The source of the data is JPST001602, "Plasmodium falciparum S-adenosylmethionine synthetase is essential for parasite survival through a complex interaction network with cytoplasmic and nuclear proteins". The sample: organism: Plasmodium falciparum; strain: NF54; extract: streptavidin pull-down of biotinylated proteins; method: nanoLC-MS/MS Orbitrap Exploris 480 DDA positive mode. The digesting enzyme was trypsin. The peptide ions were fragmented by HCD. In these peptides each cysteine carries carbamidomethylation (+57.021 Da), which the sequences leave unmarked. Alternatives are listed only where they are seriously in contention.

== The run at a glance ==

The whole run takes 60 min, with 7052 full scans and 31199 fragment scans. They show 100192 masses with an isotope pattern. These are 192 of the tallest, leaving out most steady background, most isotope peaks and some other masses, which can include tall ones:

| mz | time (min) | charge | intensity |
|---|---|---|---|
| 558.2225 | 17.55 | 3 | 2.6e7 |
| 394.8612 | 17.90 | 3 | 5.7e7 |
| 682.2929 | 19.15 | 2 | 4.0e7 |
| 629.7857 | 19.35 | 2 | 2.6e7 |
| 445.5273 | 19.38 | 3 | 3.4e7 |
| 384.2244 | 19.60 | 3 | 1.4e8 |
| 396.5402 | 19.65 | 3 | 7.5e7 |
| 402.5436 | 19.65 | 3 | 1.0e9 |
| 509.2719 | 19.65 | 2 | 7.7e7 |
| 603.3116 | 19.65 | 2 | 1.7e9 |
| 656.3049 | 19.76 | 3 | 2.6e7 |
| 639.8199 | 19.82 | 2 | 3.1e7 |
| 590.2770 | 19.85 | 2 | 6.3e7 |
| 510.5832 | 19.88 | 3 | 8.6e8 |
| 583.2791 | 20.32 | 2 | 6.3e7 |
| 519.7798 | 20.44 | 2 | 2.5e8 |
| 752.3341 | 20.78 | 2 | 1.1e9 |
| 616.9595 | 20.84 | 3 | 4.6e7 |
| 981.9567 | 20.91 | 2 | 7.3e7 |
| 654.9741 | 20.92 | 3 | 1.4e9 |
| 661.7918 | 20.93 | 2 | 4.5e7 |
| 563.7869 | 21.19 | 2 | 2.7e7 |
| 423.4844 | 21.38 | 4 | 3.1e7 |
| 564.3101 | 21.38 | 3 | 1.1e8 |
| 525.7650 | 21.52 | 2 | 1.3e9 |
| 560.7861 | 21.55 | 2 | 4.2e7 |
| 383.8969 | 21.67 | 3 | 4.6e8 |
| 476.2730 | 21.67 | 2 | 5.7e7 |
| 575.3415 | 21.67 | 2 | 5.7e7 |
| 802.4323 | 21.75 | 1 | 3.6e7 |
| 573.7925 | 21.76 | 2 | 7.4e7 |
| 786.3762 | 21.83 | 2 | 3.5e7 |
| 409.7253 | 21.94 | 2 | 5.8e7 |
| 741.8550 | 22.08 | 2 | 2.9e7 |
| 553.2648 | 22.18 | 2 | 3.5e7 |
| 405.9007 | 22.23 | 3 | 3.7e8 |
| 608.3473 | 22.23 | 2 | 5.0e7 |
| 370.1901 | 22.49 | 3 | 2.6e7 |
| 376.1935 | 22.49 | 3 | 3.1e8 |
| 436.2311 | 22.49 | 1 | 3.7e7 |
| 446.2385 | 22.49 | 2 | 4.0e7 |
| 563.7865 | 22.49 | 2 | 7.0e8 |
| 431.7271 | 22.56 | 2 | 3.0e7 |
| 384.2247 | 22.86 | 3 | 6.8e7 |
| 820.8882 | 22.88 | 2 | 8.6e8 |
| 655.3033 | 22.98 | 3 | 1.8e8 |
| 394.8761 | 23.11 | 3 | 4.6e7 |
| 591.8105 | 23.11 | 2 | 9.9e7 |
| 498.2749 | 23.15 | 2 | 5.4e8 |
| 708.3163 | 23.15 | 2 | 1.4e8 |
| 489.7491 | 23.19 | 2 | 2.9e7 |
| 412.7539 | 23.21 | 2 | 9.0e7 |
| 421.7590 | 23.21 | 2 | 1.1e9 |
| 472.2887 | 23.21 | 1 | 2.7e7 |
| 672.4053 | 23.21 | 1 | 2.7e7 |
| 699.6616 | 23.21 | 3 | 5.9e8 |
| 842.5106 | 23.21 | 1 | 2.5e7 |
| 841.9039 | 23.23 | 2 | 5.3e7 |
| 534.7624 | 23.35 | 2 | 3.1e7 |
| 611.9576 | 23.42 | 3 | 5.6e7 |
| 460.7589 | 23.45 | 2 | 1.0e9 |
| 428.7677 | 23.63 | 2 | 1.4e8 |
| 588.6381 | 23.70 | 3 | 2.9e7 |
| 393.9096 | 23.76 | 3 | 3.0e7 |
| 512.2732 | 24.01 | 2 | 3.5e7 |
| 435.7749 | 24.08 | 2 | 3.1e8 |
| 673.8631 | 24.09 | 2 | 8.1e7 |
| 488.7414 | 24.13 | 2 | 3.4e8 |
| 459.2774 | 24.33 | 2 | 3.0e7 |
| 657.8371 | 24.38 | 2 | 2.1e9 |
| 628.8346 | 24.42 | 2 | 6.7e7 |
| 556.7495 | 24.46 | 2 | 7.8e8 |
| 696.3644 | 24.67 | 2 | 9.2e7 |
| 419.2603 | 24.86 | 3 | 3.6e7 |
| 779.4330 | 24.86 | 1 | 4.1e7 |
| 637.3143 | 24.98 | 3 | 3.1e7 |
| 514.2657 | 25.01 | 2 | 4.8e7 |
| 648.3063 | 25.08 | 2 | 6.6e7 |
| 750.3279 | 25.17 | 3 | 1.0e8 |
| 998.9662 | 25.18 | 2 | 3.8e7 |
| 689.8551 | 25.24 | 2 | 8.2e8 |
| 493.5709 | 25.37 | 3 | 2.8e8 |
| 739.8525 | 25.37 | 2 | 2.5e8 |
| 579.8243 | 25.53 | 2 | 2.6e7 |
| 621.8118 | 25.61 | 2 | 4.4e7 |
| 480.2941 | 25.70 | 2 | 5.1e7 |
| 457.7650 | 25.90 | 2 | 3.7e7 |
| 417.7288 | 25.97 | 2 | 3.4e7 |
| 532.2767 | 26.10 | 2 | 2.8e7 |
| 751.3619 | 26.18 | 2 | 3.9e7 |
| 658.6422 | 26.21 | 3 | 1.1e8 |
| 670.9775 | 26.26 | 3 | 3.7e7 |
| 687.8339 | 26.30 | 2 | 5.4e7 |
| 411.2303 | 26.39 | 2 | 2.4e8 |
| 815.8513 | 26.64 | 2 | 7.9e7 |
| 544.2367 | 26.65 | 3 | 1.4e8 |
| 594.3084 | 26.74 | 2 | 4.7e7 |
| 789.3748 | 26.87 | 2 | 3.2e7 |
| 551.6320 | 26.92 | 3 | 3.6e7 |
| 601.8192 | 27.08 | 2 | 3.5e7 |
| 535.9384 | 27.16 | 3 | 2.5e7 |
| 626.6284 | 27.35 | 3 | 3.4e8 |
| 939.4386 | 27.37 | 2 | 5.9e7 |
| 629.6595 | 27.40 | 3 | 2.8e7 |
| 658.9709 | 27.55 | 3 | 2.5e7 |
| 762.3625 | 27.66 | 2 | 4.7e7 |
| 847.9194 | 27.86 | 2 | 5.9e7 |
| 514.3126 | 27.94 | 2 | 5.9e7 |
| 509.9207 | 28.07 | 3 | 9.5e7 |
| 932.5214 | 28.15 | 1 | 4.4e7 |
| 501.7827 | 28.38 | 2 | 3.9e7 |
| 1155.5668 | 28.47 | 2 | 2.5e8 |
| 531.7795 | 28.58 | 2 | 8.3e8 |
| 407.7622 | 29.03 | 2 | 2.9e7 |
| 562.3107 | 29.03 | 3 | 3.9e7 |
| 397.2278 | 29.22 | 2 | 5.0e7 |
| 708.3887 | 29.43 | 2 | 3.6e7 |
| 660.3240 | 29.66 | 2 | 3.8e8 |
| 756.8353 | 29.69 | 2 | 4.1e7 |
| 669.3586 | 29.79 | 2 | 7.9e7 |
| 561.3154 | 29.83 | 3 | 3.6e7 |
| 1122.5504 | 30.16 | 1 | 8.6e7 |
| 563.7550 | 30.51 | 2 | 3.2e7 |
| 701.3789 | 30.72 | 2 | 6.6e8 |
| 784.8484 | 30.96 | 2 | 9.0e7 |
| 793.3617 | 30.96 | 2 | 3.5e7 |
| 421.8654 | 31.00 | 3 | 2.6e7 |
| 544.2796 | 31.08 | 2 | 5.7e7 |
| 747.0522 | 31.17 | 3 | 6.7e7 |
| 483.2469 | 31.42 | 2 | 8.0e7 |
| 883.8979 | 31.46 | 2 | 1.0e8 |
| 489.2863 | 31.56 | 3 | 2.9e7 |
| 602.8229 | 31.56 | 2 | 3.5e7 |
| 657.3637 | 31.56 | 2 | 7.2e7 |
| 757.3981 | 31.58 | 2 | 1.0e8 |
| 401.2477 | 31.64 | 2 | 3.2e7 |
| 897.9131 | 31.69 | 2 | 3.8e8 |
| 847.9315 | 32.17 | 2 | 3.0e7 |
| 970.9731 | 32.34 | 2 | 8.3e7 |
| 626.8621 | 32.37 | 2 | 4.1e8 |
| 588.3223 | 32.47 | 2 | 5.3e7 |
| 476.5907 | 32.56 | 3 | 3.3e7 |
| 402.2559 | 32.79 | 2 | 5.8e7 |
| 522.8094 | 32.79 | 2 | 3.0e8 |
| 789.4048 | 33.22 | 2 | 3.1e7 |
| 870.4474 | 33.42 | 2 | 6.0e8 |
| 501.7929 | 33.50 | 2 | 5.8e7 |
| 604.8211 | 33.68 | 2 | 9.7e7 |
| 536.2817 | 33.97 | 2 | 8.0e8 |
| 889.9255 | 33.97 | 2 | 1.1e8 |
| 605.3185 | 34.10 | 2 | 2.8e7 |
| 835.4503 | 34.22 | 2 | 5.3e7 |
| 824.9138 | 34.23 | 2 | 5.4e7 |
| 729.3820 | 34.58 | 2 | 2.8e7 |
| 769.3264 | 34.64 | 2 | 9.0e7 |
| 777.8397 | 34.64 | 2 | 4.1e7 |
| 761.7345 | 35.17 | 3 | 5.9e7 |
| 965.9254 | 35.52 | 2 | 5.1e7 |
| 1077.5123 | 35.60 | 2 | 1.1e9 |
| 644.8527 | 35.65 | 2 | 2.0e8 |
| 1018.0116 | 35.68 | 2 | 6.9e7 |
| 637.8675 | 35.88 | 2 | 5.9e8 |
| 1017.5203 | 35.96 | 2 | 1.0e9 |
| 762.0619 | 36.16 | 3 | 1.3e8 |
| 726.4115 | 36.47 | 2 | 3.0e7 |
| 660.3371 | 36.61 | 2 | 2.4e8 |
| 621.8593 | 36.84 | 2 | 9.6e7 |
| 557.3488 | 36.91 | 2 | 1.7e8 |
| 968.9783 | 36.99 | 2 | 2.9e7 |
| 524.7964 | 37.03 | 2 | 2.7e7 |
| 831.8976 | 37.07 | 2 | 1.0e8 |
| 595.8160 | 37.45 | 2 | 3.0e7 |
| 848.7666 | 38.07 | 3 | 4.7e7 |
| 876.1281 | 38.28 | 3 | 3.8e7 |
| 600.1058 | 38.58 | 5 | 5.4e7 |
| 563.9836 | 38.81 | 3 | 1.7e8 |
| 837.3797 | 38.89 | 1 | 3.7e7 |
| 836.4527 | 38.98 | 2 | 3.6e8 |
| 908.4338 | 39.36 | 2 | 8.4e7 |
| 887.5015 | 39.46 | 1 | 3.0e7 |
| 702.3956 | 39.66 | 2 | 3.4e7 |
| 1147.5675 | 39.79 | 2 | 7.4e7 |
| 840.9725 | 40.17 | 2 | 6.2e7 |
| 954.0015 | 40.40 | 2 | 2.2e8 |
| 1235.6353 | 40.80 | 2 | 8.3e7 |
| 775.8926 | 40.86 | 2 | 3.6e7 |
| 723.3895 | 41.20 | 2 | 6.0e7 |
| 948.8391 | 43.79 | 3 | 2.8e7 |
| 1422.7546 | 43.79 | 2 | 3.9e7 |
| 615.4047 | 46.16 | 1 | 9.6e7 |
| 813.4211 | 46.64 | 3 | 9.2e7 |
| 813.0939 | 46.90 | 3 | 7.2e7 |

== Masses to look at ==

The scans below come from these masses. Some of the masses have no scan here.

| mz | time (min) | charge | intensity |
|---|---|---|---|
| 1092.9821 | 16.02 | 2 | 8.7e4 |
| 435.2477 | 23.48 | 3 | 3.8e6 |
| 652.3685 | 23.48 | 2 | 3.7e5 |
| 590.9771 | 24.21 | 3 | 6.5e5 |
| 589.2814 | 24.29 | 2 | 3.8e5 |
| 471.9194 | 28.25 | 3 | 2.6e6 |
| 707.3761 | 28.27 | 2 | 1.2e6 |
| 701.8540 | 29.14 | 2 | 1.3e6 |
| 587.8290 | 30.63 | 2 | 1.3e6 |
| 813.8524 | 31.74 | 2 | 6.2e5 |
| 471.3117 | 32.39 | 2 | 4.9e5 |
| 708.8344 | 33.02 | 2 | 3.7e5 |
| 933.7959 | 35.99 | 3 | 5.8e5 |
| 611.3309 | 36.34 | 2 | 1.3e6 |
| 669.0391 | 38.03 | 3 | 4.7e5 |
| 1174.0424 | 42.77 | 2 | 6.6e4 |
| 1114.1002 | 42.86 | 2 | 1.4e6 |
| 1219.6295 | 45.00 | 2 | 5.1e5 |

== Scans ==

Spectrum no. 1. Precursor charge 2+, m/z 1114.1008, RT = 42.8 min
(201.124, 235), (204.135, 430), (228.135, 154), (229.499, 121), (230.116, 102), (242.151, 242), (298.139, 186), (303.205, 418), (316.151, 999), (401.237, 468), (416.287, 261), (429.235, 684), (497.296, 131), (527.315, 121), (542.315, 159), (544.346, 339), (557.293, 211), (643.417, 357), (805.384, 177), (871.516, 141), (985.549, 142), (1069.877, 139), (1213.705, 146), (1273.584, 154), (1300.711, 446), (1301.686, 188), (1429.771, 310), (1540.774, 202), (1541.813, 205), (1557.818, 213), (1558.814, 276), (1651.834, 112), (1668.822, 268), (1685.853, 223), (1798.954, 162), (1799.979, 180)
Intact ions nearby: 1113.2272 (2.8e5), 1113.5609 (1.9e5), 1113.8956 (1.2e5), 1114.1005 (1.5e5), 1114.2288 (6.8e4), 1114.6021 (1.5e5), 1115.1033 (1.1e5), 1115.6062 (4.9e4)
Possible identities:
#1 ISDILQQESDLNDIVQLVGK - 99%
Labelled peaks:
| m/z | ion |
|---|---|
| 316.151 | b(3) |
| 429.235 | b(4) |
| 401.237 | a(4) |
| 1300.711 | y(12) |
| 204.135 | y(2) |
| 303.205 | y(3) |
| 643.417 | y(6) |
| 544.346 | y(5) |
| 1429.771 | y(13) |
| 1558.814 | y(14) M+1 |
| 1668.822 | y(15)-NH3 |
| 416.287 | y(4) |
| 242.151 | internal LQ |
| 201.124 | b(2) |
| 1685.853 | y(15) |
| 1557.818 | y(14) |
| 1540.774 | y(14)-NH3 |
| 298.139 | b(3)-H2O |
| 1798.954 | y(16) |
| 542.315 | b(5) |
| 228.135 | internal LN |
| 871.516 | y(8) |
| 527.315 | y(5)-NH3 |

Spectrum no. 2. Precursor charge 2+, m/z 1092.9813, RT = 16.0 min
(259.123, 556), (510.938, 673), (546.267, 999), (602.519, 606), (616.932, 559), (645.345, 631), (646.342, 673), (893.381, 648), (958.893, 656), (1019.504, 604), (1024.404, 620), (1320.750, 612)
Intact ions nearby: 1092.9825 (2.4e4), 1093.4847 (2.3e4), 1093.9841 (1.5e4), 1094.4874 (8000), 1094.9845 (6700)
Possible identities:
#1 NAQSPNNDNDQNEVVGANER - 60%
Labelled peaks:
| m/z | ion |
|---|---|
| 546.267 | y(5) |

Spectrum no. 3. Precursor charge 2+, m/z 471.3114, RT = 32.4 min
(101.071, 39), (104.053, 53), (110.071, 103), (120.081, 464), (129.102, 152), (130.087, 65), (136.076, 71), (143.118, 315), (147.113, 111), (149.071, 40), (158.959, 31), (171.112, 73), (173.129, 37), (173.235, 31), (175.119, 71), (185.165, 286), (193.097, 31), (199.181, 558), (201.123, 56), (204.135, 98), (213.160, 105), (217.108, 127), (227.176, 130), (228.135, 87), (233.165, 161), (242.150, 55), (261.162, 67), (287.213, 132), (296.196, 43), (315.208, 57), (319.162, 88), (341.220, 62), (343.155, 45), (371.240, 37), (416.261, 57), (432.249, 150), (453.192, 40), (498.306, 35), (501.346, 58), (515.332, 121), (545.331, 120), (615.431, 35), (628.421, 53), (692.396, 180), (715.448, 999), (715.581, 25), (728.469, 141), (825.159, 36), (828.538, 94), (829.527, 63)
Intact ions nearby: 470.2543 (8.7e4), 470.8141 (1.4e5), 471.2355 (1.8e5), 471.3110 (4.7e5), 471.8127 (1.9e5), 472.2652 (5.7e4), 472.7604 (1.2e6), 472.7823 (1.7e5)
Possible identities:
#1 IISLVQIR - 99%
Labelled peaks:
| m/z | ion |
|---|---|
| 715.448 | y(6) |
| 199.181 | a(2) |
| 227.176 | b(2) |
| 515.332 | y(4) |
| 828.538 | y(7) |
| 175.119 | y(1) |
| 341.220 | internal LVQ |
| 416.261 | y(3) |
| 628.421 | y(5) |
| 296.196 | b(3)-H2O |
| 101.071 | Q immonium |
| 498.306 | y(4)-NH3 |

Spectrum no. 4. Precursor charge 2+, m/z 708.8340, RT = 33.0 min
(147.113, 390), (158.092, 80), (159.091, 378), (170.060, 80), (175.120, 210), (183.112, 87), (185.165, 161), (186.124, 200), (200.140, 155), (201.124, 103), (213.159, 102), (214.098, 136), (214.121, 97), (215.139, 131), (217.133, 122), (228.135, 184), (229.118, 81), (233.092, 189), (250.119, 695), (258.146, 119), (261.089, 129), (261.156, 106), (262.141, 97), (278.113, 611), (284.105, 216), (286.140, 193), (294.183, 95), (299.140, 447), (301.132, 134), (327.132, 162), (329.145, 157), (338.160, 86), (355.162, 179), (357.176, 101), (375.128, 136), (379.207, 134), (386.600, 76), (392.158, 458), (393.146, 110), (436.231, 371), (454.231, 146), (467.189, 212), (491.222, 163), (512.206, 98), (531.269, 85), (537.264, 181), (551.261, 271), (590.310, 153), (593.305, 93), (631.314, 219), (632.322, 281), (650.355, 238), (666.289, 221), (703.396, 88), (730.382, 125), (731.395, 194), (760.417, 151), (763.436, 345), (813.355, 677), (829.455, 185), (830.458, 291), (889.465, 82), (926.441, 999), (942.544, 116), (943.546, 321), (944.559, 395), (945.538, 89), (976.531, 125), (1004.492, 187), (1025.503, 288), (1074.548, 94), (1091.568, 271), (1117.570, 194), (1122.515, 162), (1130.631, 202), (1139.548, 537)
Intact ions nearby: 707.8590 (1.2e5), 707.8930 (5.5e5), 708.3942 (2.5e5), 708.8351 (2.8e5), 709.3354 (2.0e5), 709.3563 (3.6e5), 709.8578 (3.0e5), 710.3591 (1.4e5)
Possible identities:
#1 NYNVLFDDNFR - 99%
Labelled peaks:
| m/z | ion |
|---|---|
| 926.441 | y(7) |
| 250.119 | a(2) |
| 813.355 | y(6) |
| 278.113 | b(2) |
| 1139.548 | y(9) |
| 392.158 | b(3) |
| 436.231 | y(3) |
| 1025.503 | y(8) |
| 551.261 | y(4) |
| 666.289 | y(5) |
| 175.120 | y(1) |
| 491.222 | b(4) |
| 1122.515 | y(9)-NH3 |
| 375.128 | b(3)-NH3 |
| 261.089 | b(2)-NH3 |
| 158.092 | y(1)-NH3 |
Likely co-fragmented peptide: DGISVIVVGGDINR/2 at m/z 707.39, with b(3) 286.140, y(6) 631.314, y(7) 730.382, y(8) 829.455, y(9) 942.544

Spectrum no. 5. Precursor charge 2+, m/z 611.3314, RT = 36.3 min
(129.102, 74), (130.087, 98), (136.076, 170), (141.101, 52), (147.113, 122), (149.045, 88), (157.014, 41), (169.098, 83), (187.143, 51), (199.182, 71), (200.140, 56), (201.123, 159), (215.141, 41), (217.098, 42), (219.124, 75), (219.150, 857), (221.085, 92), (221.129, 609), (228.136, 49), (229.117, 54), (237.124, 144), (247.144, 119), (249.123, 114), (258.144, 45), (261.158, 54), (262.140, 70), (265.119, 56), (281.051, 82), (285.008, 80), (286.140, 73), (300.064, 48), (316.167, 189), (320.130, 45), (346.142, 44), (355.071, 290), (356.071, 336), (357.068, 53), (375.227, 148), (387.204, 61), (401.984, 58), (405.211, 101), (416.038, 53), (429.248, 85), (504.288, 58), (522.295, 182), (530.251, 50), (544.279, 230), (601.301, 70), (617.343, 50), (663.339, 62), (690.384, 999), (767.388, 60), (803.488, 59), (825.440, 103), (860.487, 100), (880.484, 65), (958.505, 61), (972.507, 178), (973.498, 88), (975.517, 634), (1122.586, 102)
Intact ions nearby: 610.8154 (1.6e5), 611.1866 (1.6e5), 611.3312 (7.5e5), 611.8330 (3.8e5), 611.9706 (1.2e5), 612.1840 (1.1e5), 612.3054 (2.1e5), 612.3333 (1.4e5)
Possible identities: not identified

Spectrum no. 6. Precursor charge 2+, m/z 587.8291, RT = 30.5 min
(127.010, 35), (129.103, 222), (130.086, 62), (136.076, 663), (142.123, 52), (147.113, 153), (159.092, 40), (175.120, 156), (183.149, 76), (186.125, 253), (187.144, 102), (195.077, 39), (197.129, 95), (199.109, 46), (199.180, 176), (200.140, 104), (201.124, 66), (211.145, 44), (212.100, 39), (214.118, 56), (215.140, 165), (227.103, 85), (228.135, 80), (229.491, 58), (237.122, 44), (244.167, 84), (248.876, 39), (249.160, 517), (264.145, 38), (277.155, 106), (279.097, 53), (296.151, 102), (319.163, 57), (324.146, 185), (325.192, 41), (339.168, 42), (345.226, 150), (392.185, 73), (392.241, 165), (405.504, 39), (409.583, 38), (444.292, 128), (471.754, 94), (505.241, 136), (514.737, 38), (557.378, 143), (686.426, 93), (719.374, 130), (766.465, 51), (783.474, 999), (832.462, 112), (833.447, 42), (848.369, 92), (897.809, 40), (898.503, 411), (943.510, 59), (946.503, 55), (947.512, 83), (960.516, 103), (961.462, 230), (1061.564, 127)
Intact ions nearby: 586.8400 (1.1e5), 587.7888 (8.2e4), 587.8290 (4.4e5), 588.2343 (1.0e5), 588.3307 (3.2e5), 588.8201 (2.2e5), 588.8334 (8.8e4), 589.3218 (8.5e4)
Possible identities:
#1 ITQITIWGDK - 99%
Labelled peaks:
| m/z | ion |
|---|---|
| 129.103 | y(1)-H2O |
| 215.140 | b(2) |
| 147.113 | y(1) |
| 505.241 | y(4) |
| 719.374 | y(6) |
| 1061.564 | y(9) |
| 832.462 | y(7) |
| 960.516 | y(8) |
| 187.144 | a(2) |
| 197.129 | b(2)-H2O |
| 471.754 | y(8)-H2O++ |
| 130.086 | y(1)-NH3 |
| 319.163 | y(3) |
| 325.192 | b(3)-H2O |
| 159.092 | W immonium |

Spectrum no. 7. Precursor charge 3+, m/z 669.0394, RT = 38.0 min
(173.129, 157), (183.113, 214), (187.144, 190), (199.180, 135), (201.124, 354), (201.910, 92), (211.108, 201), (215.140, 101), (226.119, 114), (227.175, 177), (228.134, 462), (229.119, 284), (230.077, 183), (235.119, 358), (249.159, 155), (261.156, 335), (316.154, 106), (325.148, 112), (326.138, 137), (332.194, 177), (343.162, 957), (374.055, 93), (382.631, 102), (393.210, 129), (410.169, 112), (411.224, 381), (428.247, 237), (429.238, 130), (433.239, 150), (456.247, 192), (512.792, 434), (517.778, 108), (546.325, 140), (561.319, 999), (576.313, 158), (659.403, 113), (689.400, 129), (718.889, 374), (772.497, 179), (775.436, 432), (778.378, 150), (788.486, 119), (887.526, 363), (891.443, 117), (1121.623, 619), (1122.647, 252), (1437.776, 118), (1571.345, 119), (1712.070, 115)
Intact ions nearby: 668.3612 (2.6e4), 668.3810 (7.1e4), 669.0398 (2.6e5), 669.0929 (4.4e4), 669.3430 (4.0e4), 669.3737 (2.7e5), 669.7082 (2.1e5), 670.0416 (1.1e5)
Possible identities:
#1 LNDILSLDPHDIIITANK - 99%
Labelled peaks:
| m/z | ion |
|---|---|
| 561.319 | y(10)++ |
| 343.162 | b(3) |
| 1121.623 | y(10) |
| 228.134 | b(2) |
| 512.792 | y(9)++ |
| 775.436 | y(14)++ |
| 718.889 | y(13)++ |
| 887.526 | y(8) |
| 235.119 | internal PH |
| 201.124 | internal LS |
| 261.156 | y(2) |
| 229.119 | internal DI |
| 428.247 | a(4) |
| 183.113 | internal LS-H2O |
| 211.108 | b(2)-NH3 |
| 456.247 | b(4) |
| 187.144 | internal IT-CO |
| 230.077 | internal ND |
| 772.497 | y(7) |
| 227.175 | internal IL |
| 332.194 | y(3) |
| 576.313 | internal PHDII |
| 173.129 | internal LS-CO |
| 433.239 | y(4) |
| 546.325 | y(5) |
| 326.138 | b(3)-NH3 |
| 199.180 | internal IL-CO |
| 429.238 | internal DILS |
| 689.400 | internal PHDIII |
| 659.403 | y(6) |
| 325.148 | b(3)-H2O |
| 215.140 | internal IT |

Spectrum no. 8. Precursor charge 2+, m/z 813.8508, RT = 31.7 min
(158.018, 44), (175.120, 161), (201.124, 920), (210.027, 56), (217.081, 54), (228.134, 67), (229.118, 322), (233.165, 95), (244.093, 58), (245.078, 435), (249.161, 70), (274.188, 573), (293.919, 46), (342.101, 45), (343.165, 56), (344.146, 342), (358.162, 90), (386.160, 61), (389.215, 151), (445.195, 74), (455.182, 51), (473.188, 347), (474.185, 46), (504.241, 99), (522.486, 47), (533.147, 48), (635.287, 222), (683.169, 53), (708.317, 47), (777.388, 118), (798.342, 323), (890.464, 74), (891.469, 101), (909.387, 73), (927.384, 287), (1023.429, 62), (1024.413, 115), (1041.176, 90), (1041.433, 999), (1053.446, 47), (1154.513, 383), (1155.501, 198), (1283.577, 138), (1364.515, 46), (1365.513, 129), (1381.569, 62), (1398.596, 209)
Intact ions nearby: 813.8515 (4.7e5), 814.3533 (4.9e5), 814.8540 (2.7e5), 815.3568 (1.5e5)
Possible identities:
#1 DIDEINEYMDDVR - 99%
Labelled peaks:
| m/z | ion |
|---|---|
| 1041.433 | y(8) |
| 201.124 | a(2) |
| 274.188 | y(2) |
| 245.078 | internal DE |
| 1154.513 | y(9) |
| 473.188 | b(4) |
| 344.146 | b(3) |
| 798.342 | y(6) |
| 229.118 | b(2) |
| 927.384 | y(7) |
| 635.287 | y(5) |
| 1398.596 | y(11) |
| 175.120 | y(1) |
| 389.215 | y(3) |
| 1024.413 | y(8)-NH3 |
| 504.241 | y(4) |
| 358.162 | internal IDE |
| 445.195 | a(4) |
| 909.387 | y(7)-H2O |
| 228.134 | internal IN |
| 1381.569 | y(11)-NH3 |
| 1023.429 | y(8)-H2O |
| 244.093 | internal NE |
| 217.081 | internal DE-CO |
| 455.182 | b(4)-H2O |

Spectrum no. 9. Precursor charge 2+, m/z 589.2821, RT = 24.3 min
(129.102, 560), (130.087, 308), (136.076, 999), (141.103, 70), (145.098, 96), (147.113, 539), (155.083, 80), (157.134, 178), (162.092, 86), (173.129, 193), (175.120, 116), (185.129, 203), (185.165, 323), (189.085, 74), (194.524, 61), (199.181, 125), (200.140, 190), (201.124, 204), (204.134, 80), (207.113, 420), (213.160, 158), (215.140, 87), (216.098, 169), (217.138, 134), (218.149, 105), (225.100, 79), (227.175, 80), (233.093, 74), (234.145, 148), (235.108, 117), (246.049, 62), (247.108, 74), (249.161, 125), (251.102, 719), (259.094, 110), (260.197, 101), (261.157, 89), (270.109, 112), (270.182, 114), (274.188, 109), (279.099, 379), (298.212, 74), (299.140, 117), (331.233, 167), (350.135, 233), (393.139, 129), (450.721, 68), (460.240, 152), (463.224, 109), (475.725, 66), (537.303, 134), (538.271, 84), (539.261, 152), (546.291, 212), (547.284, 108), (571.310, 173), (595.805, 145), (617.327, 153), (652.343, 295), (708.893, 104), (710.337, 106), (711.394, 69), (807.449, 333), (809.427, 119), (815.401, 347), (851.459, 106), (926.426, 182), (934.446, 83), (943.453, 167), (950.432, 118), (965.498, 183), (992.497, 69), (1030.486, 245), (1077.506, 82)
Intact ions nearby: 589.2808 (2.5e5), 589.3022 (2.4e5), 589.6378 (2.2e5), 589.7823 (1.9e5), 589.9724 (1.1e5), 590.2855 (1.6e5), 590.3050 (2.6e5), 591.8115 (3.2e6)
Possible identities:
#1 FSQYDNYLK - 99%
Labelled peaks:
| m/z | ion |
|---|---|
| 136.076 | Y immonium |
| 129.102 | y(1)-H2O |
| 147.113 | y(1) |
| 207.113 | a(2) |
| 815.401 | y(6) |
| 130.087 | y(1)-NH3 |
| 1030.486 | y(8) |
| 926.426 | y(7)-NH3 |
| 943.453 | y(7) |
| 537.303 | y(4) |
| 393.139 | internal YDN |
| 235.108 | b(2) |
| 463.224 | y(7)-H2O++ |
| 260.197 | y(2) |
Likely co-fragmented peptide: IVGVVYSPESK/2 at m/z 589.33, with b(2) 213.160, y(2) 234.145, b(3) 270.182, y(4) 460.240, y(6) 710.337, y(9) 965.498

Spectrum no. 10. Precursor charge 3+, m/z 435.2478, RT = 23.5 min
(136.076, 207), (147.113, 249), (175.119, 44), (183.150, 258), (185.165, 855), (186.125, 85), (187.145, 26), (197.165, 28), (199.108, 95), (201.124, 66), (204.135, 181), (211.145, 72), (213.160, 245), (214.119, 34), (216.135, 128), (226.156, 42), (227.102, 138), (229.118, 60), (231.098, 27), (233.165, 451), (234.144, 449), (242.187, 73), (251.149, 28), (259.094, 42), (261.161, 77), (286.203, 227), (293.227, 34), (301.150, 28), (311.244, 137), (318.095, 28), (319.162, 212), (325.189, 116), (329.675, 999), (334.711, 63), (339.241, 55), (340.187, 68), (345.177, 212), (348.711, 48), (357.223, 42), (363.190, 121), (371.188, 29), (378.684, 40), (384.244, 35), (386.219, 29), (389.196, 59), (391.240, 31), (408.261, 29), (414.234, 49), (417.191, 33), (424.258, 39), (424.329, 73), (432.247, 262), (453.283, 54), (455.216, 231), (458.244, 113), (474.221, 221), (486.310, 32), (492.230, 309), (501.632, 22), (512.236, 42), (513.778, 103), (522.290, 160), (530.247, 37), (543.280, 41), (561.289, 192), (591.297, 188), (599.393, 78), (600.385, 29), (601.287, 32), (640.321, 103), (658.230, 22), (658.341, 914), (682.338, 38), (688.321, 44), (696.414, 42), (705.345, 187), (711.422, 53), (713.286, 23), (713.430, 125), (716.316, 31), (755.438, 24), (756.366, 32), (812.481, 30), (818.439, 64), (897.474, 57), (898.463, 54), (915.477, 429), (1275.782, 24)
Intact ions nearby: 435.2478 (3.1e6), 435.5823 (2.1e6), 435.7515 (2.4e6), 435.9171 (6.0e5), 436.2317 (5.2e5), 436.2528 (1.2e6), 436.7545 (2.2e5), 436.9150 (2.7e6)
Possible identities:
#1 FLKPINVEESK - 99%
Labelled peaks:
| m/z | ion |
|---|---|
| 233.165 | a(2) |
| 234.144 | y(2) |
| 915.477 | y(8) |
| 492.230 | y(4) |
| 147.113 | y(1) |
| 474.221 | y(4)-H2O |
| 345.177 | y(3)-H2O |
| 591.297 | y(5) |
| 705.345 | y(6) |
| 522.290 | y(9)++ |
| 216.135 | y(2)-H2O |
| 713.430 | b(6) |
| 363.190 | y(3) |
| 325.189 | internal PIN |
| 458.244 | y(8)++ |
| 513.778 | y(9)-NH3++ |
| 186.125 | b(3)-H2O++ |
| 599.393 | b(5) |
| 261.161 | b(2) |
| 818.439 | y(7) |
| 897.474 | y(8)-H2O |
| 339.241 | internal LKP |
| 898.463 | y(8)-NH3 |
| 453.283 | internal KPIN |
| 348.711 | b(6)-NH3++ |
| 688.321 | y(6)-NH3 |
| 696.414 | b(6)-NH3 |
| 357.223 | b(6)++ |
| 424.258 | internal PINV |
| 682.338 | internal PINVEE |
| 486.310 | b(4) |

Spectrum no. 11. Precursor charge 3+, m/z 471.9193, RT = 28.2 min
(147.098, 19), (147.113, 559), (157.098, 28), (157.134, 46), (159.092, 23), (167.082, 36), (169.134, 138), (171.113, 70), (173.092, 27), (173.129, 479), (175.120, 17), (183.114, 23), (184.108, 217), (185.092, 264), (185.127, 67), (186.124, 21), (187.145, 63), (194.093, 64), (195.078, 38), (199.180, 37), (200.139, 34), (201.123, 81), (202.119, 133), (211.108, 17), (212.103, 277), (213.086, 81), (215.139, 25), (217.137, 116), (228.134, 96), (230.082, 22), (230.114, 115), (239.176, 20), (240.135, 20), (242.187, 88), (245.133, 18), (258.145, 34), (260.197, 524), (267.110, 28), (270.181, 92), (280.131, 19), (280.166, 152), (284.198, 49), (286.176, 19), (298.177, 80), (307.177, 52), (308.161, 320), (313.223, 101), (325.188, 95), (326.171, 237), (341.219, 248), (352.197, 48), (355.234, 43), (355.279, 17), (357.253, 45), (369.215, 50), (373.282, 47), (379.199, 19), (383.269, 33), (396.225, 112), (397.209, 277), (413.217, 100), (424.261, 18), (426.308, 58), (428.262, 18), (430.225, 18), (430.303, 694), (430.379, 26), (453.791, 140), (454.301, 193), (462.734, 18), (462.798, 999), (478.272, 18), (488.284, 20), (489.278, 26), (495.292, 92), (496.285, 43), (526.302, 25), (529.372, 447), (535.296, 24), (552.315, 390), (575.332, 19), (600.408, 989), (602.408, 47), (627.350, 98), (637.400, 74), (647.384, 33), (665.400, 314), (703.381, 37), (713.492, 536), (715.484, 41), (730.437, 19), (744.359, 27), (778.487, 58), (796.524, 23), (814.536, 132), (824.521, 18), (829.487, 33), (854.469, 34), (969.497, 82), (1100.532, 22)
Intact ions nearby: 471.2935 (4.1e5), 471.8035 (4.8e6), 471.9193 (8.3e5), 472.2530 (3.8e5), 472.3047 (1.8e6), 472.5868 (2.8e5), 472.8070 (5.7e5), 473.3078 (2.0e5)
Possible identities:
#1 SILMDNITIHEK - 90%
Labelled peaks:
| m/z | ion |
|---|---|
| 147.113 | y(1) |
| 173.129 | a(2) |
| 413.217 | y(3) |
| 627.350 | y(5) |
| 969.497 | y(8) |
| 201.123 | b(2) |
| 854.469 | y(7) |
| 258.145 | y(2)-H2O |
| 526.302 | y(4) |
| 183.114 | b(2)-H2O |
| 1100.532 | y(9) |

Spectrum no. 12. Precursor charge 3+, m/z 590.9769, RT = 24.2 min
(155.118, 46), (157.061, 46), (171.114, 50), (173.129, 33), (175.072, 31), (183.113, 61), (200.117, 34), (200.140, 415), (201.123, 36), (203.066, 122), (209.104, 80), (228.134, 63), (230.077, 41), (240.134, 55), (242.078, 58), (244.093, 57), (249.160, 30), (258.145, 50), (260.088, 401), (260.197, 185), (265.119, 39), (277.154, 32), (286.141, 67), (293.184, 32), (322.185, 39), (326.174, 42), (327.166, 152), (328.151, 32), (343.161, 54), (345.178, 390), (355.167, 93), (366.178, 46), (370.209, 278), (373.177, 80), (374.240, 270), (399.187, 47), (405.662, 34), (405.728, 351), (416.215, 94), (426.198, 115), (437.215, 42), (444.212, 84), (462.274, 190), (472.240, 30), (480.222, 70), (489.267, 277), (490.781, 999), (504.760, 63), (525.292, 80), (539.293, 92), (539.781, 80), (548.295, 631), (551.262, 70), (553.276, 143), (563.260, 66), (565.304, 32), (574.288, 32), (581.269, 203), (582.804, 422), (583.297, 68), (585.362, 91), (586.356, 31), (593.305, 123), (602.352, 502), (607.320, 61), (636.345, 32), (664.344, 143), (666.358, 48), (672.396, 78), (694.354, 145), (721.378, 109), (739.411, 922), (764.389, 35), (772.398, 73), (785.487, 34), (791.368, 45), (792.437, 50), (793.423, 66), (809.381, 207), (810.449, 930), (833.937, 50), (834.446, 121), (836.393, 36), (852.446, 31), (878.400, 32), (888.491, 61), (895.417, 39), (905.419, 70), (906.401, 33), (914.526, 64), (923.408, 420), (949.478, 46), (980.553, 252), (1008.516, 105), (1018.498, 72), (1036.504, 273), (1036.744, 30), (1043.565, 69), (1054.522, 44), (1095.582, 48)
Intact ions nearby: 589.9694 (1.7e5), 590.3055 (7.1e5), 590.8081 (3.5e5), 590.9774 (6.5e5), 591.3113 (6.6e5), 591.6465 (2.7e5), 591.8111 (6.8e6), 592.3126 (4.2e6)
Possible identities:
#1 NINEEKEELSPEVIK - 45%
Labelled peaks:
| m/z | ion |
|---|---|
| 200.140 | a(2) |
| 260.197 | y(2) |
| 585.362 | y(5) |
| 672.396 | y(6) |
| 772.398 | y(13)++ |
| 1043.565 | y(9) |
| 914.526 | y(8) |
| 228.134 | b(2) |
| 293.184 | y(5)++ |

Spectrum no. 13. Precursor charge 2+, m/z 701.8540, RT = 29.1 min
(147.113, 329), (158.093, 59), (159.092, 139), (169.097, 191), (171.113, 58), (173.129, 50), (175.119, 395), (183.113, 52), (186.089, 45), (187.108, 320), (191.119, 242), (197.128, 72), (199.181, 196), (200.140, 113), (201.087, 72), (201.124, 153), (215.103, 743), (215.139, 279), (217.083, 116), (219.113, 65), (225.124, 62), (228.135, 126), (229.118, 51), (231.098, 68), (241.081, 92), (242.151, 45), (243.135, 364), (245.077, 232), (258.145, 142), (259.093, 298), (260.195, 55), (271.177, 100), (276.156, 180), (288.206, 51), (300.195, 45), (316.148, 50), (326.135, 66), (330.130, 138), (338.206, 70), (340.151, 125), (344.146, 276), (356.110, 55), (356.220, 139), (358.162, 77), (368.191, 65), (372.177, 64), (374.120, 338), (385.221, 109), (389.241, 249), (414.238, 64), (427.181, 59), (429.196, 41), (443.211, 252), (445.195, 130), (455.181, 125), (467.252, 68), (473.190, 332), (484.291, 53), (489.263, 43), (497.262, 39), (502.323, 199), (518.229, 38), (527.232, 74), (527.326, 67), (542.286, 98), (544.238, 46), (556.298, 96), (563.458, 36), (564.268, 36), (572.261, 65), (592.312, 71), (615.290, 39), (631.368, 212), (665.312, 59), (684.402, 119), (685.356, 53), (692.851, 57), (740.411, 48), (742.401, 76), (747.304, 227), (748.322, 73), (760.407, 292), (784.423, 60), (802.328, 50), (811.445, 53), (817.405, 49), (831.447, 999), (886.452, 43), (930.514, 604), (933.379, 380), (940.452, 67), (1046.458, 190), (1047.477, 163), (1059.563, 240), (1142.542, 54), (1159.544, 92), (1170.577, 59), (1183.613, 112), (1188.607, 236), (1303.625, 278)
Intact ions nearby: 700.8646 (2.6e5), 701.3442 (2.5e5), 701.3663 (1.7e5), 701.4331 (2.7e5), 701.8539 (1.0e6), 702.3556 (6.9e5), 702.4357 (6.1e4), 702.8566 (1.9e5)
Possible identities:
#1 VDEEVAEELIEK - 99%
Labelled peaks:
| m/z | ion |
|---|---|
| 831.447 | y(7) |
| 215.103 | b(2) |
| 930.514 | y(8) |
| 243.135 | internal EL |
| 374.120 | internal DEE |
| 473.190 | b(4) |
| 147.113 | y(1) |
| 187.108 | a(2) |
| 259.093 | internal EE |
| 760.407 | y(6) |
| 215.139 | internal EL-CO |
| 1303.625 | y(11) |
| 344.146 | b(3) |
| 443.211 | internal AEEL |
| 389.241 | y(3) |
| 1059.563 | y(9) |
| 1188.607 | y(10) |
| 245.077 | internal DE |
| 631.368 | y(5) |
| 502.323 | y(4) |
| 276.156 | y(2) |
| 201.124 | internal EV-CO |
| 258.145 | y(2)-H2O |
| 356.220 | internal ELI |
| 330.130 | internal AEE |
| 445.195 | a(4) |
| 455.181 | b(4)-H2O |
| 340.151 | internal EEV-H2O |
| 217.083 | internal DE-CO |
| 241.081 | internal EE-H2O |
| 358.162 | internal EEV |
| 742.401 | y(6)-H2O |
| 201.087 | internal AE |
| 338.206 | internal ELI-H2O |
| 231.098 | internal EE-CO |
| 326.135 | b(3)-H2O |
| 572.261 | b(5) |
| 372.177 | internal EEL |
| 225.124 | internal EL-H2O |
| 1170.577 | y(10)-H2O |
| 171.113 | internal VA |
| 692.851 | parent-H2O++ |
| 356.110 | internal DEE-H2O |
| 229.118 | internal EV |
| 316.148 | a(3) |
| 429.196 | internal EEVA |

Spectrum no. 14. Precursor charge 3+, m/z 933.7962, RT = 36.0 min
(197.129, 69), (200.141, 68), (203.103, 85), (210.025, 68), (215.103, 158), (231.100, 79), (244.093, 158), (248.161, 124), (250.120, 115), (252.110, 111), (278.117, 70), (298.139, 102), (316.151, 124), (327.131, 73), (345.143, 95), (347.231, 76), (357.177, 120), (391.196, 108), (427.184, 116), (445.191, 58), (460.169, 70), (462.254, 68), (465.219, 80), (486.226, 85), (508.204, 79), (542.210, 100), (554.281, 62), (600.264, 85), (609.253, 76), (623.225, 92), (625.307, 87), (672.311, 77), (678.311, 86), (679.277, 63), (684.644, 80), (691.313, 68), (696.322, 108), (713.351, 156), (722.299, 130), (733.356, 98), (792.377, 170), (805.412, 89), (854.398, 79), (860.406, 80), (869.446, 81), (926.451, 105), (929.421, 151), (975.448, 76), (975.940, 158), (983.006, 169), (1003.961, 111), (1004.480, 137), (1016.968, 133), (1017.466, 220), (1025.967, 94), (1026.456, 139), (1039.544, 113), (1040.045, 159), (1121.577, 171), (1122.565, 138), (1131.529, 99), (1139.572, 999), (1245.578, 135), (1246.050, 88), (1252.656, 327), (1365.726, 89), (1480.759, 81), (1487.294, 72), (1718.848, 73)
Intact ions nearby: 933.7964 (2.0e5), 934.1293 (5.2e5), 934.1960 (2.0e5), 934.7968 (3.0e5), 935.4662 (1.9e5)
Possible identities:
#1 VDTENYILNEENILPLHTNDDVTK - 99%
Labelled peaks:
| m/z | ion |
|---|---|
| 1139.572 | y(10) |
| 1252.656 | y(11) |
| 1121.577 | y(10)-H2O |
| 792.377 | y(7) |
| 983.006 | y(17)++ |
| 1040.045 | y(18)++ M+1 |
| 215.103 | b(2) |
| 244.093 | internal EN |
| 929.421 | y(8) |
| 722.299 | b(6) |
| 316.151 | b(3) |
| 248.161 | y(2) |
| 357.177 | internal LNE |
| 427.184 | b(4)-H2O |
| 1039.544 | y(18)++ |
| 391.196 | internal NYI |
| 926.451 | y(16)++ |
| 298.139 | b(3)-H2O |
| 542.210 | b(5)-NH3 |
| 345.143 | internal TEN |
| 1365.726 | y(12) |
| 203.103 | internal TE-CO |
| 869.446 | y(15)++ |
| 465.219 | y(8)++ |
| 508.204 | internal TENY |
| 231.100 | internal TE |
| 347.231 | y(3) |
| 327.131 | internal TEN-H2O |
| 460.169 | internal DTEN |
| 462.254 | y(4) |
| 691.313 | y(6) |
| 445.191 | b(4) |

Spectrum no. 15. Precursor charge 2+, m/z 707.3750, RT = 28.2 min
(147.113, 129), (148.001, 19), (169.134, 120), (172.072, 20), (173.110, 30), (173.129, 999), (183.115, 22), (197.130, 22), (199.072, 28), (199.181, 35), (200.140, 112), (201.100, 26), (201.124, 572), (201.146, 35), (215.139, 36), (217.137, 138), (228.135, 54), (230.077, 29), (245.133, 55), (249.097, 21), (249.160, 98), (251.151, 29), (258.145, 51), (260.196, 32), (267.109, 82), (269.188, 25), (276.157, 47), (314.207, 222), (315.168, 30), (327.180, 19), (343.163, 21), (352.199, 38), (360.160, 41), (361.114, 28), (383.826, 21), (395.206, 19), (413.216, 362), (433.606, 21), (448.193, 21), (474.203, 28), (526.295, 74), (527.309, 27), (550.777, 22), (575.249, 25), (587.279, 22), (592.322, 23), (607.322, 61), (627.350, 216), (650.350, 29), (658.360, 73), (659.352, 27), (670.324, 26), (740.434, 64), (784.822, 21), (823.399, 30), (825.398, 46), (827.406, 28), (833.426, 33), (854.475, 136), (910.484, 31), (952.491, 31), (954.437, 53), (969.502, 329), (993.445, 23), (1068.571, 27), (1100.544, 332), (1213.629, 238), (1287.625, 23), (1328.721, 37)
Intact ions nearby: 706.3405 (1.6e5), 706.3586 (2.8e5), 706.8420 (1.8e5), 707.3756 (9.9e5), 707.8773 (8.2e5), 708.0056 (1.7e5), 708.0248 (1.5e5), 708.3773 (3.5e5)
The same neutral mass as scan 11, at another charge and at about the same time. The peaks in common include scan 11's b(2), y(1), y(3), y(4), y(5), y(7), y(8) and y(9).
Possible identities:
#1 SILMDNITIHEK - 99%
Labelled peaks:
| m/z | ion |
|---|---|
| 173.129 | a(2) |
| 201.124 | b(2) |
| 413.216 | y(3) |
| 1100.544 | y(9) |
| 969.502 | y(8) |
| 1213.629 | y(10) |
| 314.207 | b(3) |
| 627.350 | y(5) |
| 217.137 | internal LM-CO |
| 854.475 | y(7) |
| 147.113 | y(1) |
| 200.140 | internal NI-CO |
| 267.109 | internal HE |
| 526.295 | y(4) |
| 740.434 | y(6) |
| 607.322 | y(10)++ |
| 245.133 | internal LM |
| 228.135 | internal NI |
| 258.145 | y(2)-H2O |
| 276.157 | y(2) |
| 360.160 | internal LMD |
| 352.199 | internal TIH |
| 215.139 | internal IT |
| 230.077 | internal DN |
| 251.151 | internal IH |
| 474.203 | internal LMDN |
| 197.130 | internal IT-H2O |
| 550.777 | y(9)++ |
| 183.115 | b(2)-H2O |
| 343.163 | internal DNI |
| 249.097 | internal HE-H2O |
| 395.206 | y(3)-H2O |

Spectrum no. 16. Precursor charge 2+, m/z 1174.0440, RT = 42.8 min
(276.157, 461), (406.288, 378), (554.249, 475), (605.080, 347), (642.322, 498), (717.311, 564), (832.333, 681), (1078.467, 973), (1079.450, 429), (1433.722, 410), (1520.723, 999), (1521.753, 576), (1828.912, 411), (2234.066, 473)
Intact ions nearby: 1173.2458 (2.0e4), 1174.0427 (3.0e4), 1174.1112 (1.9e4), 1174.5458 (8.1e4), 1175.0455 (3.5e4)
Possible identities:
#1 FSSYDNISELIFVDYYDEK - 90%
Labelled peaks:
| m/z | ion |
|---|---|
| 1520.723 | y(12) |
| 1078.467 | y(8) |
| 832.333 | y(6) |
| 717.311 | y(5) |
| 554.249 | y(4) |
| 276.157 | y(2) |

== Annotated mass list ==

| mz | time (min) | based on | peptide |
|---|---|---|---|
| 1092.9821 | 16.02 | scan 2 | NAQSPNNDNDQNEVVGANER (uncertain) |
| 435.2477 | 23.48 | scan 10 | FLKPINVEESK |
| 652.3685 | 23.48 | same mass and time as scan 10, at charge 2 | FLKPINVEESK |
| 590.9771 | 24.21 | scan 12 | NINEEKEELSPEVIK (only a guess) |
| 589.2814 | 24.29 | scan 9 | FSQYDNYLK |
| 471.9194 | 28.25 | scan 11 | SILMDNITIHEK |
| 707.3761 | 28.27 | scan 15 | SILMDNITIHEK |
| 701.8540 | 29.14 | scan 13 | VDEEVAEELIEK |
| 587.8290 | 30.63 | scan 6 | ITQITIWGDK |
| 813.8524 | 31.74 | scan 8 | DIDEINEYMDDVR |
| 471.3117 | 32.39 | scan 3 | IISLVQIR |
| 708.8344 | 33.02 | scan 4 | NYNVLFDDNFR |
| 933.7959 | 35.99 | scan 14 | VDTENYILNEENILPLHTNDDVTK |
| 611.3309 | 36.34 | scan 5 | unknown |
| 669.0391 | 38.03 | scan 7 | LNDILSLDPHDIIITANK |
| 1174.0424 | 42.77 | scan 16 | FSSYDNISELIFVDYYDEK |
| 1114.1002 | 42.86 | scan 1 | ISDILQQESDLNDIVQLVGK |
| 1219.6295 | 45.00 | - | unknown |